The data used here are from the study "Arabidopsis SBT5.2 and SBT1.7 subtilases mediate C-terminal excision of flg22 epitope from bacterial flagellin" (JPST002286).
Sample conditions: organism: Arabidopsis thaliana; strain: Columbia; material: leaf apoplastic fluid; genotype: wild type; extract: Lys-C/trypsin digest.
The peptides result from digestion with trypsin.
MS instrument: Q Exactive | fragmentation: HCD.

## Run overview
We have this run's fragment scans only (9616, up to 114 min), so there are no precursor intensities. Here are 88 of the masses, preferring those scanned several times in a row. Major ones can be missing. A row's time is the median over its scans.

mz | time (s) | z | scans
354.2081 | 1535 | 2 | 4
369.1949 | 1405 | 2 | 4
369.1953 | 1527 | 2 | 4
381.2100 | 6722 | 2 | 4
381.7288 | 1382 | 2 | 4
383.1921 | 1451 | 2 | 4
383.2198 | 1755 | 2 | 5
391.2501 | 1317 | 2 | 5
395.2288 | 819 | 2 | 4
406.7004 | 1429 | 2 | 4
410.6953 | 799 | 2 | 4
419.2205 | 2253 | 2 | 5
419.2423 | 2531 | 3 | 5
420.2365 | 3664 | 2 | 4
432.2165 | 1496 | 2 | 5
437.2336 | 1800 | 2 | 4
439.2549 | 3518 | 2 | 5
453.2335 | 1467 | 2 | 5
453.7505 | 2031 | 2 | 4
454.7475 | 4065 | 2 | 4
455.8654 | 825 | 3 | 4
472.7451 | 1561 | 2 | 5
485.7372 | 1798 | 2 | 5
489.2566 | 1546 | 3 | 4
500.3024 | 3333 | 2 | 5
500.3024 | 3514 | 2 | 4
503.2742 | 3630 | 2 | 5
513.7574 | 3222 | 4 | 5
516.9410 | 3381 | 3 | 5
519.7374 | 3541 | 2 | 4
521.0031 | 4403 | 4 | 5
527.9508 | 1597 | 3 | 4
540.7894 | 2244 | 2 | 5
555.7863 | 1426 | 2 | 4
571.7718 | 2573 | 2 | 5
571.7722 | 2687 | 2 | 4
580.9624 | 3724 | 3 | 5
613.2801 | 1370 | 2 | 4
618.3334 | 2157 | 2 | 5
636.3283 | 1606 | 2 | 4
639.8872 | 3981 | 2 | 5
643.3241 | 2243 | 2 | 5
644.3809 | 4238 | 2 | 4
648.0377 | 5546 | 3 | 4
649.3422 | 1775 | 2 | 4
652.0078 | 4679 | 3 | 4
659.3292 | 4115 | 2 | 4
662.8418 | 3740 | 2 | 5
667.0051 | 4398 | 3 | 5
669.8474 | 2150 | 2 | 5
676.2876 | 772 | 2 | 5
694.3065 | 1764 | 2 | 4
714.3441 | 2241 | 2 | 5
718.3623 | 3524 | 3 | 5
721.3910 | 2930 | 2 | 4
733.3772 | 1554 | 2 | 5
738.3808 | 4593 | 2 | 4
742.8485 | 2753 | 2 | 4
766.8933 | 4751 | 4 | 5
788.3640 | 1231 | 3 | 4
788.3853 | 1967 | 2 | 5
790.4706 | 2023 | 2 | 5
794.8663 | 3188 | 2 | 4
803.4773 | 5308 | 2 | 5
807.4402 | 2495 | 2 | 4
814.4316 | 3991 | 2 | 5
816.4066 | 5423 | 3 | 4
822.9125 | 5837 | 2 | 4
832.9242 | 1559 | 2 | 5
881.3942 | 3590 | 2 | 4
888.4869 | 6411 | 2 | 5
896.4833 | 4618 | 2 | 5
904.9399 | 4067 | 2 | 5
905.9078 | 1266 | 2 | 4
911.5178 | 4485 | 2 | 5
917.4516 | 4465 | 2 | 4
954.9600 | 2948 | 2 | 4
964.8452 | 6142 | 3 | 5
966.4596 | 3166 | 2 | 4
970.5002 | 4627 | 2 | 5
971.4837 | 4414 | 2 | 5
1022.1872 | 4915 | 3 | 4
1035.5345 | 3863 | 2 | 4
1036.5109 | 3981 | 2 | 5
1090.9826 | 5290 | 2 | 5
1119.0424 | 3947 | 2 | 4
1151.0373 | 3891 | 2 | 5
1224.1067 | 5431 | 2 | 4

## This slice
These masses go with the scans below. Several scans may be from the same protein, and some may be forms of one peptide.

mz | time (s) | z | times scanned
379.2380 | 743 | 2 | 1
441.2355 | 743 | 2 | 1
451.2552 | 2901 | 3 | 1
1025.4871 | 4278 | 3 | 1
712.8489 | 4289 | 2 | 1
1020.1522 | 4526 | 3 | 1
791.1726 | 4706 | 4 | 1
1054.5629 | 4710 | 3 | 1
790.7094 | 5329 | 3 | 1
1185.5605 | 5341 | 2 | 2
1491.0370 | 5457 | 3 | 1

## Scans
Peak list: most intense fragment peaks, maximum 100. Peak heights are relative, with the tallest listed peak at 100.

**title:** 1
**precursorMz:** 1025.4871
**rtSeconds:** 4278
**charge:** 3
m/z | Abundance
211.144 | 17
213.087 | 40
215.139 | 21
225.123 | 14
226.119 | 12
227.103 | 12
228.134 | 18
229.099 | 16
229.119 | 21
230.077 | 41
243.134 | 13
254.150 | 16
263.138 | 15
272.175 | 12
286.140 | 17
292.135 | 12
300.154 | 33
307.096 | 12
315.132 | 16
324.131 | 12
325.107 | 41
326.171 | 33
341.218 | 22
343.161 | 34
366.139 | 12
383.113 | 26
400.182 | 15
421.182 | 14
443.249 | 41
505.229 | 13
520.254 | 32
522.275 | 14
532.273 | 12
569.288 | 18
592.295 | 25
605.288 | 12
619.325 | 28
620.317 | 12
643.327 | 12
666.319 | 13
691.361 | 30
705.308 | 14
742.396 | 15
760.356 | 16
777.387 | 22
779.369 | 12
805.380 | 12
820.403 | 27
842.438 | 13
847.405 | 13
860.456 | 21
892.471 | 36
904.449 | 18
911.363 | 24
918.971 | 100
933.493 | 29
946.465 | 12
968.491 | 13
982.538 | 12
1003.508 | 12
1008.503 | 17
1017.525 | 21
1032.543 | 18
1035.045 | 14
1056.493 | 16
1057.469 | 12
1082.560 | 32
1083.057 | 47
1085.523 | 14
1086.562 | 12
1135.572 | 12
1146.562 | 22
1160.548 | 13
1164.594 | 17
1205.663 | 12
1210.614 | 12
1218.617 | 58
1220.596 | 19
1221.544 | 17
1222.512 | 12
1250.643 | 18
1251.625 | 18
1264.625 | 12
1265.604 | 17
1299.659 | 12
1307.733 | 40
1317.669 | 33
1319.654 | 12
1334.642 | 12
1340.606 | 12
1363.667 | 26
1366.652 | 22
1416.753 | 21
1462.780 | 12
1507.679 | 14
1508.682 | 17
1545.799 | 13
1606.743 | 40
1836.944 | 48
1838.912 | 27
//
Peptide candidates:
  NDLGM[Oxidation]SNYPMVPGHEVVGEVLEVGSDVSK, probability 0.99
Fragment assignments:
* 918.971 = y18++
* 1218.617 = y12
* 1836.944 = y18
* 1083.057 = y21++ isotope
* 230.077 = b2
* 343.161 = b3
* 1317.669 = y13
* 1082.560 = y21++
* 520.254 = int PGHEV
* 691.361 = y7
* 933.493 = y9
* 820.403 = y8
* 592.295 = y6
* 911.363 = b8
* 1366.652 = y26++
* 1416.753 = y14
* 1032.543 = y10
* 286.140 = int DLG
* 254.150 = int VPG
* 400.182 = b4
* 421.182 = int PGHE
* 968.491 = y19++
* 1545.799 = y15
* 1299.659 = y13-H2O
* 1264.625 = y24++
* 324.131 = int GHE
* 1334.642 = y26-CH4SO++

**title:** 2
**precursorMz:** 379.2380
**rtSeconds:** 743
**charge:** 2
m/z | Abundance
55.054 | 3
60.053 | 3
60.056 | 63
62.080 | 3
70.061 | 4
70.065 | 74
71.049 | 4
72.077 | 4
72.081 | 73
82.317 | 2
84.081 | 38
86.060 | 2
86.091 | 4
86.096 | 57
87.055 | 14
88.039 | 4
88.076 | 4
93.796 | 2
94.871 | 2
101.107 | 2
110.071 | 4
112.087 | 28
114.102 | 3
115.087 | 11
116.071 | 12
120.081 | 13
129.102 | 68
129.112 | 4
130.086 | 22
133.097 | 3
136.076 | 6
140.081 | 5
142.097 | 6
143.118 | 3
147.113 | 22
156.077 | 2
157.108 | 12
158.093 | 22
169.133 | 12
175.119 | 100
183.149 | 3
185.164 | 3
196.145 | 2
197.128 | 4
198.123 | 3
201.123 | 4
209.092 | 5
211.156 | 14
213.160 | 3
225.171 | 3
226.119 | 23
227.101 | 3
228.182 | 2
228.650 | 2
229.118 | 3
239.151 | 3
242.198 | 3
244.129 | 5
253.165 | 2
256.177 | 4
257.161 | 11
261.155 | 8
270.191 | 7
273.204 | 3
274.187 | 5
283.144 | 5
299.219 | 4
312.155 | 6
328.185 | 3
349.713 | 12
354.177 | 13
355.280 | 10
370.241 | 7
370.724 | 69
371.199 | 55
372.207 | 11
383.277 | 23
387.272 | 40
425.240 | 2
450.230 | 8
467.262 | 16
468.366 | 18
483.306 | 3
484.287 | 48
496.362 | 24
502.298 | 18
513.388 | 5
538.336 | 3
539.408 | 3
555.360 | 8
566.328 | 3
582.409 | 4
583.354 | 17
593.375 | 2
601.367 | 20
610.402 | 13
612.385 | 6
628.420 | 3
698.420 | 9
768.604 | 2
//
Peptide candidates:
  KGANLVR, probability 0.70
  other, probability 0.30
Fragment assignments:
* 175.119 = y1
* 72.081 = V immonium
* 370.724 = parent-NH3++
* 86.096 = L/I immonium
* 371.199 = b4
* 484.287 = b5
* 387.272 = y3
* 84.081 = K-NH3 immonium
* 112.087 = R-NH3 immonium
* 158.093 = y1-NH3
* 583.354 = b6
* 467.262 = b5-NH3
* 87.055 = N immonium
* 354.177 = b4-NH3
* 157.108 = y1-H2O
* 257.161 = b3
* 555.360 = a6
* 370.241 = y3-NH3
* 274.187 = y2
* 256.177 = y2-H2O
* 129.112 = R immonium
* 566.328 = b6-NH3
* 239.151 = b3-H2O
* 185.164 = int LV-CO
* 213.160 = int LV
* 483.306 = y4-H2O
* 101.107 = a1

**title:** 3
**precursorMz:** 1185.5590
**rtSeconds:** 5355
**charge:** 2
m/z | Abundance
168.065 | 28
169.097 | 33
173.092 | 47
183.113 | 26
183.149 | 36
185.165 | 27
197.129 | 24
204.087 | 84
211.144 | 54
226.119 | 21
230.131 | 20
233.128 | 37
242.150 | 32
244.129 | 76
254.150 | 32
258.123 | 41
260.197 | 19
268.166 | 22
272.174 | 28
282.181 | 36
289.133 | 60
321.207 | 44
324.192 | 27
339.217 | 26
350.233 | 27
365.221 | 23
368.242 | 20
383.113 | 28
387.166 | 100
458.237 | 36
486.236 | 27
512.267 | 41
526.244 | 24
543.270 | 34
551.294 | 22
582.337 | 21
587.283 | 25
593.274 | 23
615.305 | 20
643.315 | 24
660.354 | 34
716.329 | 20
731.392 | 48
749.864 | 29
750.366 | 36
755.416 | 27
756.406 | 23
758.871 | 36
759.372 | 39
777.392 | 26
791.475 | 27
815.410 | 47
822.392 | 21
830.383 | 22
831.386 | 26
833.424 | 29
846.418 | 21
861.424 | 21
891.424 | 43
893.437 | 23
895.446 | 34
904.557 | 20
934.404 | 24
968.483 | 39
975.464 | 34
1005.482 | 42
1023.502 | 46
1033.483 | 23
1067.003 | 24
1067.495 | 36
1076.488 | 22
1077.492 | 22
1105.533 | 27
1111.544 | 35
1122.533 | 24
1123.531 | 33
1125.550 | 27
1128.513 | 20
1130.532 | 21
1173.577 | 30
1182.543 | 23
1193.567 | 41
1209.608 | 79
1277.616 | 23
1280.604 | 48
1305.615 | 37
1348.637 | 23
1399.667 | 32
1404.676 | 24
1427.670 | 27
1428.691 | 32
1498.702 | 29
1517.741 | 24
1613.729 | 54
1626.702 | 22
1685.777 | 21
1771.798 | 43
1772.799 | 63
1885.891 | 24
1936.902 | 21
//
Peptide candidates:
  WAEVLSADAFSAFEDAGLDDIK, probability 0.99
Fragment assignments:
* 387.166 = b3
* 1772.799 = y17 isotope
* 1613.729 = y15
* 731.392 = y7
* 1280.604 = y12
* 1771.798 = y17
* 1193.567 = y11
* 258.123 = b2
* 750.366 = y14++ isotope
* 458.237 = a4
* 660.354 = y6
* 975.464 = y9
* 1123.531 = y10 isotope
* 749.864 = y14++
* 1498.702 = y14
* 1427.670 = y13
* 486.236 = b4
* 1122.533 = y10
* 846.418 = y8
* 230.131 = a2
* 260.197 = y2

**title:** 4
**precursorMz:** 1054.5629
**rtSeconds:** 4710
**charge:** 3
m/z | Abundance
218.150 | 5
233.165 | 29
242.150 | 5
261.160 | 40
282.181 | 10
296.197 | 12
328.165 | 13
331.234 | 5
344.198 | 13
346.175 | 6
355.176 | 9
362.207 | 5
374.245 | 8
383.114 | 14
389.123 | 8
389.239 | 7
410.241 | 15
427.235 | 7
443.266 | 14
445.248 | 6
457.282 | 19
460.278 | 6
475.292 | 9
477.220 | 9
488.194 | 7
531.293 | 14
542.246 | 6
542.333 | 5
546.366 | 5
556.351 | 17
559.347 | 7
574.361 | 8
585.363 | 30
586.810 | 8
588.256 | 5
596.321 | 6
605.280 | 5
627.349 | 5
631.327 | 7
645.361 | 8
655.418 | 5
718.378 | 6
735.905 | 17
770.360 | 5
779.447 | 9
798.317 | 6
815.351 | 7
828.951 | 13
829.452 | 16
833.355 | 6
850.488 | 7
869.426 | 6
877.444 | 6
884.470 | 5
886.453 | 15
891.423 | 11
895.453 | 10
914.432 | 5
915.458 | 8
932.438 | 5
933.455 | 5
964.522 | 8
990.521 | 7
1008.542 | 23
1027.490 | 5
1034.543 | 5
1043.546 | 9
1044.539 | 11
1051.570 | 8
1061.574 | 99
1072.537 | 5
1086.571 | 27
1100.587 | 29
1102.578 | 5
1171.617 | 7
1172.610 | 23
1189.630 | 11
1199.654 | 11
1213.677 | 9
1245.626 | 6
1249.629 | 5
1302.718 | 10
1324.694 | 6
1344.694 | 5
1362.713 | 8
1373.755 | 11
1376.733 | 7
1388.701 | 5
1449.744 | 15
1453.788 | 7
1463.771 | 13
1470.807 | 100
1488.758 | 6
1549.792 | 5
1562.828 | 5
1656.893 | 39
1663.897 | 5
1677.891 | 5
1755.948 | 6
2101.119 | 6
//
Peptide candidates:
  LFLTVVNNC[Carbamidomethyl]PFTVWPAIQPNAGHPVLEK, probability 0.99
Fragment assignments:
* 1470.807 = y14
* 1061.574 = y10
* 261.160 = b2
* 1656.893 = y15
* 585.363 = y5
* 233.165 = a2
* 1172.610 = y11-NH3
* 457.282 = b4-H2O
* 556.351 = b5-H2O
* 735.905 = y14++
* 829.452 = y15++ isotope
* 410.241 = int PAIQ
* 531.293 = y10++
* 828.951 = y15++
* 328.165 = int VNN
* 344.198 = int FLT-H2O
* 1189.630 = y11
* 1044.539 = b9-NH3
* 1373.755 = y13
* 282.181 = int PAI
* 1302.718 = y12
* 355.176 = int WPA
* 779.447 = y7
* 477.220 = int PNAGH
* 475.292 = b4
* 1043.546 = b9-H2O
* 586.810 = y11-NH3++
* 374.245 = b3
* 574.361 = b5
* 964.522 = y9
* 389.123 = int NNC[Carbamidomethyl]
* 850.488 = y8
* 1171.617 = y11-H2O
* 389.239 = y3
* 488.194 = int VNNC[Carbamidomethyl]
* 631.327 = int PFTVW
* 1453.788 = y14-NH3
* 1488.758 = b13-NH3
* 1755.948 = y16
* 2101.119 = b18
* 346.175 = int PFT
* 445.248 = int PFTV
* 362.207 = int FLT
* 1388.701 = b12-H2O
* 242.150 = int IQ
* 655.418 = b6-H2O
* 546.366 = a5

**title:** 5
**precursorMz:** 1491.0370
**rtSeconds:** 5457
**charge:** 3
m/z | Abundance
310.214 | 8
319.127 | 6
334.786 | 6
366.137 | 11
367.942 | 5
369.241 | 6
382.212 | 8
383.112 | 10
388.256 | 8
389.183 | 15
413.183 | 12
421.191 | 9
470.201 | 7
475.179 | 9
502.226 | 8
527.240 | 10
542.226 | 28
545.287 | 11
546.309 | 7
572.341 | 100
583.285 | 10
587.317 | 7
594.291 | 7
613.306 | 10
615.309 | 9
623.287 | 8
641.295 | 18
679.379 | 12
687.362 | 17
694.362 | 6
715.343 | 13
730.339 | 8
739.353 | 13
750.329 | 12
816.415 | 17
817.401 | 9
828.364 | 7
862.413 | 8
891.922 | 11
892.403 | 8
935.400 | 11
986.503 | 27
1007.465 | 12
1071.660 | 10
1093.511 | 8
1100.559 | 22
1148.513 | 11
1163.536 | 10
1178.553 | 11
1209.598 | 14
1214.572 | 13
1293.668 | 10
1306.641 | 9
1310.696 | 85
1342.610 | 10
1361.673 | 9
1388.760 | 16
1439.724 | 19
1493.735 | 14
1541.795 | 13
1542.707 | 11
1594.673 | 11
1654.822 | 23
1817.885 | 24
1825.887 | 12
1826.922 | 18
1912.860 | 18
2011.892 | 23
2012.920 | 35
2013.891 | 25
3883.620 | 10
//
Peptide candidates:
  C[Carbamidomethyl]IFSNQGYWYLDHLDVPWEEVYNTEPLNGIEDPSLQK as its M+2 isotope, probability 0.90
Fragment assignments:
* 572.341 = y5
* 1310.696 = y12
* 542.226 = int PWEE
* 986.503 = y9
* 1817.885 = y16
* 2011.892 = b16
* 1654.822 = y15
* 1100.559 = y10
* 1439.724 = y13
* 641.295 = int PWEEV
* 1912.860 = b15
* 687.362 = y6
* 816.415 = y7
* 413.183 = int PWE
* 750.329 = b6
* 1293.668 = y12-NH3
* 421.191 = b3
* 382.212 = int PLNG
* 388.256 = y3

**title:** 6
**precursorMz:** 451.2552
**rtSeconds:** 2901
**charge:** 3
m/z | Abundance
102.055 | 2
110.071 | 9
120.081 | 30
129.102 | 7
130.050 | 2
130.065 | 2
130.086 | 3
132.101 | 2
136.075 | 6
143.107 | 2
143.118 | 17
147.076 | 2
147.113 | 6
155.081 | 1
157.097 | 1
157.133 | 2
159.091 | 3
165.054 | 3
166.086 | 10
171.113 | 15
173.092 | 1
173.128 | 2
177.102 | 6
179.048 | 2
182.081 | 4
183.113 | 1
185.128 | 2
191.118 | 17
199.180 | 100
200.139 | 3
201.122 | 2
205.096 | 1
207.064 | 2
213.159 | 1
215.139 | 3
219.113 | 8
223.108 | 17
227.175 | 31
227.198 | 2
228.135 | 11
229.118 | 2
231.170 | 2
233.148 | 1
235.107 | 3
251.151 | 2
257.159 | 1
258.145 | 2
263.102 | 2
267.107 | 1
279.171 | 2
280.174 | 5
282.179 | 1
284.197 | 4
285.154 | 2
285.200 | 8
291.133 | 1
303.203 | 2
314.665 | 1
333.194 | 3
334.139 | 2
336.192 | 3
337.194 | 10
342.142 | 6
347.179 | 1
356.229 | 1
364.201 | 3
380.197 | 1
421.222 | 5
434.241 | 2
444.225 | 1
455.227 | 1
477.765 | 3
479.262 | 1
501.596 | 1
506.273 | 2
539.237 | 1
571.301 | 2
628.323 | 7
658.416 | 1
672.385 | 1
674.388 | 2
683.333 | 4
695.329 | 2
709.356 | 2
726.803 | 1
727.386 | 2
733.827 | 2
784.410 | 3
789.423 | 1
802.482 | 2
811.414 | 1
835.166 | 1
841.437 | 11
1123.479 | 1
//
Peptide candidates:
  GGILGLGGVGHMGVK, probability 0.99
Fragment assignments:
* 841.437 = y9
* 228.135 = b3
* 110.071 = H immonium
* 129.102 = y1-H2O
* 628.323 = y6
* 147.113 = y1
* 421.222 = y9++
* 200.139 = a3
* 130.086 = y1-NH3
* 784.410 = y8
* 477.765 = y10++
* 364.201 = y7++
* 434.241 = y4
* 303.203 = y3
* 506.273 = y11++
* 727.386 = y7
* 571.301 = y5
* 314.665 = y6++

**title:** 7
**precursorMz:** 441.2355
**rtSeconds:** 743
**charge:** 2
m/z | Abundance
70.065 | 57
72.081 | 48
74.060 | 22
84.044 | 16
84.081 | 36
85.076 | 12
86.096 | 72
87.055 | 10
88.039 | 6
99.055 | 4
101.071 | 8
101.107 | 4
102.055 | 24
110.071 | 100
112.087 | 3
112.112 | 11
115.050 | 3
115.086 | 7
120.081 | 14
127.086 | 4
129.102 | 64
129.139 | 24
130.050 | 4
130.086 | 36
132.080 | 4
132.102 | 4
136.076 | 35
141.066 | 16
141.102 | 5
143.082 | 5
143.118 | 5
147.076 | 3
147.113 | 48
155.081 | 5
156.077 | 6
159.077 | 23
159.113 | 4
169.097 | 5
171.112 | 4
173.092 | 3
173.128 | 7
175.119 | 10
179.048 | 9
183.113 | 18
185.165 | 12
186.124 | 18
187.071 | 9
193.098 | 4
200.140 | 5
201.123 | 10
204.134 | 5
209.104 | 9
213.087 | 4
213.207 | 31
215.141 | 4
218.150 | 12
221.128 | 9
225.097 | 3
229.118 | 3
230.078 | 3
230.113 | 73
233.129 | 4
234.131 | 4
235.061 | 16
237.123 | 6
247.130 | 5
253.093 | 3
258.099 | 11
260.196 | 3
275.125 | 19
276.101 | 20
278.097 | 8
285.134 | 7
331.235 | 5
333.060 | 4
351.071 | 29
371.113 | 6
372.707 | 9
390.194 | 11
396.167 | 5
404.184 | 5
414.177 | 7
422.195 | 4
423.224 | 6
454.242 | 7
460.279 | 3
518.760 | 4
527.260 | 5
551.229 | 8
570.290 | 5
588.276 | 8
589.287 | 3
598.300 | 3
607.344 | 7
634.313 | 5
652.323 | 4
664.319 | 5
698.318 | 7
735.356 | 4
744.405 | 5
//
Peptide candidates:
  HHFELAK, probability 0.99
Fragment assignments:
* 110.071 = H immonium
* 86.096 = L/I immonium
* 129.102 = y1-H2O
* 147.113 = y1
* 84.081 = K-NH3 immonium
* 130.086 = y1-NH3
* 102.055 = E immonium
* 275.125 = b2
* 84.044 = E-H2O immonium
* 120.081 = F immonium
* 218.150 = y2
* 201.123 = y2-NH3
* 372.707 = y6++
* 414.177 = int HFE
* 607.344 = y5
* 404.184 = b3-H2O
* 744.405 = y6
* 396.167 = int HFE-H2O
* 200.140 = y2-H2O
* 527.260 = int HFEL
* 331.235 = y3
* 664.319 = b5
* 247.130 = a2
* 101.107 = K immonium
* 422.195 = b3
* 735.356 = b6
* 460.279 = y4

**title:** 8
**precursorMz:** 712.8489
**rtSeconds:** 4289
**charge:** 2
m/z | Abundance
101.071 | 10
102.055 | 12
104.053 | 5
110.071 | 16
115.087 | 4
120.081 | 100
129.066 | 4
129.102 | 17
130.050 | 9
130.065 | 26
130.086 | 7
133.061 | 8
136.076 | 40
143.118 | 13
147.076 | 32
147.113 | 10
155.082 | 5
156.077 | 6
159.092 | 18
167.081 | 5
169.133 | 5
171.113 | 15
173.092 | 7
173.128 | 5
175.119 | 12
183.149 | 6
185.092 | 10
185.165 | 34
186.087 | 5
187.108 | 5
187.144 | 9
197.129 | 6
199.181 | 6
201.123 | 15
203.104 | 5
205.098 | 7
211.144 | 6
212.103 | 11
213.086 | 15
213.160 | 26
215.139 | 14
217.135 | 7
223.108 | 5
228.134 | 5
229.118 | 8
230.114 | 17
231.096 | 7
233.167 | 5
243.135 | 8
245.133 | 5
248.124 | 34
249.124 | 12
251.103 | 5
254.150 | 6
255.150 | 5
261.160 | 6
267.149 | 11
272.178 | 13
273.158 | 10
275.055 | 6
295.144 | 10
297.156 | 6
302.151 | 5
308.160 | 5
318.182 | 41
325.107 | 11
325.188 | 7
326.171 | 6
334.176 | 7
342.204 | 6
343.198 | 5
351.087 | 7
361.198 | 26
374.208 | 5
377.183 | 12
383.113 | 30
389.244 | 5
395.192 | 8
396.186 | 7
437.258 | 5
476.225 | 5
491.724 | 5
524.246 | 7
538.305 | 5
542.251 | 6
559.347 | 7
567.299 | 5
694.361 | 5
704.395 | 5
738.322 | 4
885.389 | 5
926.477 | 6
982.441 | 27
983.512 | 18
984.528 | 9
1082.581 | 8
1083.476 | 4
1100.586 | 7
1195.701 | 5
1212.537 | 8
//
Peptide candidates:
  VLETPFFDDWR, probability 0.99
Fragment assignments:
* 120.081 = F immonium
* 185.165 = a2
* 982.441 = y7
* 213.160 = b2
* 361.198 = y2
* 159.092 = W immonium
* 102.055 = E immonium
* 175.119 = y1
* 1212.537 = y9
* 342.204 = b3
* 542.251 = y8++
* 885.389 = y6
* 491.724 = y7++
* 476.225 = y3
* 738.322 = y5

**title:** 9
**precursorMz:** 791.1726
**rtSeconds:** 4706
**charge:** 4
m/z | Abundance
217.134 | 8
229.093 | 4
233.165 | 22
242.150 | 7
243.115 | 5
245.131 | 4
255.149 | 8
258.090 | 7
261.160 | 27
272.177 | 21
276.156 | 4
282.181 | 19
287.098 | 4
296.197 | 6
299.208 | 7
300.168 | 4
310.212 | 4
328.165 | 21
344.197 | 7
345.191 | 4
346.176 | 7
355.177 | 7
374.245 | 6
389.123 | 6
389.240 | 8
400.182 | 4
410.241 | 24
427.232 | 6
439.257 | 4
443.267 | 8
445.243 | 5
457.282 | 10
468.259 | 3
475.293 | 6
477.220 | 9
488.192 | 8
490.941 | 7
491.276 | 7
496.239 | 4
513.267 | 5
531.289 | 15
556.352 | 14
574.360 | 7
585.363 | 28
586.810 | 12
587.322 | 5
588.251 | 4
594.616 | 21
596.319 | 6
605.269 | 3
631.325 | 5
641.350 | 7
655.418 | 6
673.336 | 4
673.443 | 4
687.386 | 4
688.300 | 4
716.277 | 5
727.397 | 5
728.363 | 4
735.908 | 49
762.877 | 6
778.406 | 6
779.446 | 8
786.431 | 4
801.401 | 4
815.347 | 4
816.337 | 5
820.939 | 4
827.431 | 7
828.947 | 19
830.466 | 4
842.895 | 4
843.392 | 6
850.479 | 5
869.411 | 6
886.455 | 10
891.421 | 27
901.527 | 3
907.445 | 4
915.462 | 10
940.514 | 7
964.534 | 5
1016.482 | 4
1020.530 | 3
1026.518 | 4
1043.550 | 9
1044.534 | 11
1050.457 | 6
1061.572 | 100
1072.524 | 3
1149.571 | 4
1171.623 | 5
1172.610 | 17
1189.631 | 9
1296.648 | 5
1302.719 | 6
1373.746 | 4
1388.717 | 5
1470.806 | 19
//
Same neutral mass as scan 4, in a different charge state and at about the same time. Shared peaks include scan 4's y10, y10++, y11, y12, y13, y14, y14++ and y15++.
Peptide candidates:
  LFLTVVNNC[Carbamidomethyl]PFTVWPAIQPNAGHPVLEK, probability 0.99
Fragment assignments:
* 1061.572 = y10
* 735.908 = y14++
* 585.363 = y5
* 261.160 = b2
* 410.241 = int PAIQ
* 233.165 = a2
* 328.165 = int VNN
* 828.947 = y15++
* 282.181 = int PAI
* 1470.806 = y14
* 1172.610 = y11-NH3
* 531.289 = y10++
* 556.352 = b5-H2O
* 586.810 = y11-NH3++
* 457.282 = b4-H2O
* 477.220 = int PNAGH
* 1189.631 = y11
* 389.240 = y3
* 779.446 = y7
* 488.192 = int VNNC[Carbamidomethyl]
* 217.134 = int PF-CO
* 242.150 = int IQ
* 491.276 = y14+++ isotope
* 574.360 = b5
* 355.177 = int WPA
* 346.176 = int PFT
* 490.941 = y14+++
* 258.090 = int C[Carbamidomethyl]P
* 389.123 = int NNC[Carbamidomethyl]
* 475.293 = b4
* 427.232 = int VVNN
* 374.245 = b3
* 655.418 = b6-H2O
* 1302.719 = y12
* 727.397 = y14-NH3++
* 964.534 = y9
* 1388.717 = b12-H2O
* 1171.623 = y11-H2O
* 445.243 = int PFTV
* 850.479 = y8
* 631.325 = int PFTVW
* 1373.746 = y13
* 439.257 = int PVLE
* 310.212 = int PVL
* 245.131 = int PF
* 687.386 = y13++
* 229.093 = int NN
* 276.156 = y2
* 901.527 = b8
* 468.259 = int WPAI

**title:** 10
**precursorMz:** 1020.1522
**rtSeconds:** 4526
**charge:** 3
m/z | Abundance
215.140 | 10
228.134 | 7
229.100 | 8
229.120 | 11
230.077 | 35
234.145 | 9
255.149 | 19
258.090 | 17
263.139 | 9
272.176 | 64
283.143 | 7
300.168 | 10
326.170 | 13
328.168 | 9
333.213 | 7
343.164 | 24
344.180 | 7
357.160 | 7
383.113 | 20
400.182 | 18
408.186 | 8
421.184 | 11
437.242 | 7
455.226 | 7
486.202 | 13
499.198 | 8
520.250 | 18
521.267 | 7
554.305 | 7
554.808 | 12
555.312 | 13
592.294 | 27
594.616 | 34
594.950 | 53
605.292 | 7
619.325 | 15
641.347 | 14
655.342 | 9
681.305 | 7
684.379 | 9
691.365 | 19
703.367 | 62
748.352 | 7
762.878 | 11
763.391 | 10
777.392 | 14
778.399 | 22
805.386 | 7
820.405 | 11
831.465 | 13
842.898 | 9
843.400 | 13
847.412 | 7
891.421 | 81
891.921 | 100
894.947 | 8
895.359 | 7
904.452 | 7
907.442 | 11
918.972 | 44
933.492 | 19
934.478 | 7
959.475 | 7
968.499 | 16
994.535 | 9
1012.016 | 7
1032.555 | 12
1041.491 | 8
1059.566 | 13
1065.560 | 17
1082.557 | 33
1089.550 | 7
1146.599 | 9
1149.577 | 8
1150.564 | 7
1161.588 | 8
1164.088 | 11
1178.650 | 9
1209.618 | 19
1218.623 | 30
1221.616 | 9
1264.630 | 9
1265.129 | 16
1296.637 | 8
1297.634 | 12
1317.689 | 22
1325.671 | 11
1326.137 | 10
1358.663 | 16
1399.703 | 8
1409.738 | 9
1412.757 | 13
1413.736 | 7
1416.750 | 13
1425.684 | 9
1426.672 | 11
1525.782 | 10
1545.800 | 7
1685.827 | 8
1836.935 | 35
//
Against scan 1, this peptide measures about 16.00 Da lighter. The peaks in common include scan 1's y13, y14, y15, y18, y18++, y19++, y21++ and y24++. Shifted by that mass, divided by the ion's charge: that scan's b8 to 895.359, y26++ to 1358.663.
Peptide candidates:
  NDLGMSNYPMVPGHEVVGEVLEVGSDVSK, probability 0.99
Fragment assignments:
* 918.972 = y18++
* 1836.935 = y18
* 230.077 = b2
* 1082.557 = y21++
* 1218.623 = y12
* 592.294 = y6
* 343.164 = b3
* 1317.689 = y13
* 691.365 = y7
* 933.492 = y9
* 400.182 = b4
* 520.250 = int PGHEV
* 1358.663 = y26++
* 968.499 = y19++
* 1265.129 = y24++ isotope
* 1416.750 = y14
* 1032.555 = y10
* 820.405 = y8
* 421.184 = int PGHE
* 1164.088 = y22++
* 328.168 = int PMV
* 1264.630 = y24++
* 234.145 = y2
* 1161.588 = y11
* 895.359 = b8
* 333.213 = y3
* 1545.800 = y15

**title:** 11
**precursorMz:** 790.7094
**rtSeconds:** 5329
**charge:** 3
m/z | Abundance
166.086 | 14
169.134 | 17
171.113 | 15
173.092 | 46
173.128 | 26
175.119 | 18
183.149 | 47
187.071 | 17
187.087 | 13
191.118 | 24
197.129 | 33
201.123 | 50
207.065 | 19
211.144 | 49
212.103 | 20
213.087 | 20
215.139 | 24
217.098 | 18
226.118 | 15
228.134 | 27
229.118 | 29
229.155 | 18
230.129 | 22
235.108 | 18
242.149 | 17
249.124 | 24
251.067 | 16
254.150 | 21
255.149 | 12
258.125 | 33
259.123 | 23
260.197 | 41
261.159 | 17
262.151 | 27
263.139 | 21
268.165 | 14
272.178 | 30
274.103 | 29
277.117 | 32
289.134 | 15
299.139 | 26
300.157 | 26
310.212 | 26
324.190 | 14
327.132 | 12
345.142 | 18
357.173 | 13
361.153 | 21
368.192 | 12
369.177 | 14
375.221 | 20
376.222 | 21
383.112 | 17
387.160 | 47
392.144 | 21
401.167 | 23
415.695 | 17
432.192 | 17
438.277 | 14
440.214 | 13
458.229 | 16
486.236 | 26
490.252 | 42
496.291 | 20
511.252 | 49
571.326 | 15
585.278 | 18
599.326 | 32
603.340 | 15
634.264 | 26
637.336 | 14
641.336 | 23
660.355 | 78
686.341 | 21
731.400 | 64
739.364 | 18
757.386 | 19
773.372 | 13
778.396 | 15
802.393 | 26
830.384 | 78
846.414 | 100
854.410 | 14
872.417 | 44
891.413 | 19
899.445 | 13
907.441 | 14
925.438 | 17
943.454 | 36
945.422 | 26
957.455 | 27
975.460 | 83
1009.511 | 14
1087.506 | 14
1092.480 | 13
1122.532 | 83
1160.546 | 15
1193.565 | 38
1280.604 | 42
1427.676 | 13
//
Same neutral mass as scan 3, at another charge and at about the same time. The peaks in common include scan 3's y6, y7, y8, y9, y10, y11, y12 and y13.
Peptide candidates:
  WAEVLSADAFSAFEDAGLDDIK, probability 0.99
Fragment assignments:
* 846.414 = y8
* 975.460 = y9
* 1122.532 = y10
* 660.355 = y6
* 731.400 = y7
* 387.160 = b3
* 872.417 = b8
* 1280.604 = y12
* 490.252 = y4
* 260.197 = y2
* 1193.565 = y11
* 943.454 = b9
* 258.125 = b2
* 599.326 = b5
* 274.103 = int SAD
* 957.455 = y9-H2O
* 486.236 = b4
* 300.157 = int AEV
* 401.167 = int GLDD
* 230.129 = a2
* 392.144 = int FED
* 686.341 = b6
* 375.221 = y3
* 757.386 = b7
* 739.364 = b7-H2O
* 345.142 = int SADA
* 925.438 = b9-H2O
* 242.149 = int AGL
* 603.340 = y5
* 571.326 = a5
* 854.410 = b8-H2O
* 1427.676 = y13

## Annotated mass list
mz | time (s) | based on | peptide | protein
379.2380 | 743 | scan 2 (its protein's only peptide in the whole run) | KGANLVR (uncertain) | DDB1- and CUL4-associated factor 8-like (A0A1U7WDD5), if the peptide is right (rests on one peptide)
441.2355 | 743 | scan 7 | HHFELAK | glucose-6-phosphate 1-epimerase (A0A178UC08)
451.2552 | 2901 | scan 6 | GGILGLGGVGHMGVK | CAD4 (or a close relative)
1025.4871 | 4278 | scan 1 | NDLGM[Oxidation]SNYPMVPGHEVVGEVLEVGSDVSK | CAD4
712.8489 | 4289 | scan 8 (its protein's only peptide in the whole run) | VLETPFFDDWR | Uncharacterized protein (A0A654GDX4) (rests on one peptide)
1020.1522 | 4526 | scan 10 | NDLGMSNYPMVPGHEVVGEVLEVGSDVSK | CAD4
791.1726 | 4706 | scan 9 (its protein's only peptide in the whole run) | LFLTVVNNC[Carbamidomethyl]PFTVWPAIQPNAGHPVLEK | Pathogenesis-related thaumatin superfamily protein (A0A1P8B068) (rests on one peptide)
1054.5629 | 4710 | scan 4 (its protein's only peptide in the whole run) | LFLTVVNNC[Carbamidomethyl]PFTVWPAIQPNAGHPVLEK | Pathogenesis-related thaumatin superfamily protein (A0A1P8B068) (rests on one peptide)
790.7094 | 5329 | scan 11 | WAEVLSADAFSAFEDAGLDDIK | CYOP (or a close relative)
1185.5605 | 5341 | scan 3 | WAEVLSADAFSAFEDAGLDDIK | CYOP (or a close relative)
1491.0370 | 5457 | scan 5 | C[Carbamidomethyl]IFSNQGYWYLDHLDVPWEEVYNTEPLNGIEDPSLQK as its M+2 isotope | HEXO1

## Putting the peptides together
- Scans 1, 6 and 10: 2 peptides of Cinnamyl alcohol dehydrogenase 4 (CAD4, P48523, Arabidopsis thaliana). These scans cover residues 57-85 and 185-199 of its 365 residues. 1 of the peptides could also come from a close relative.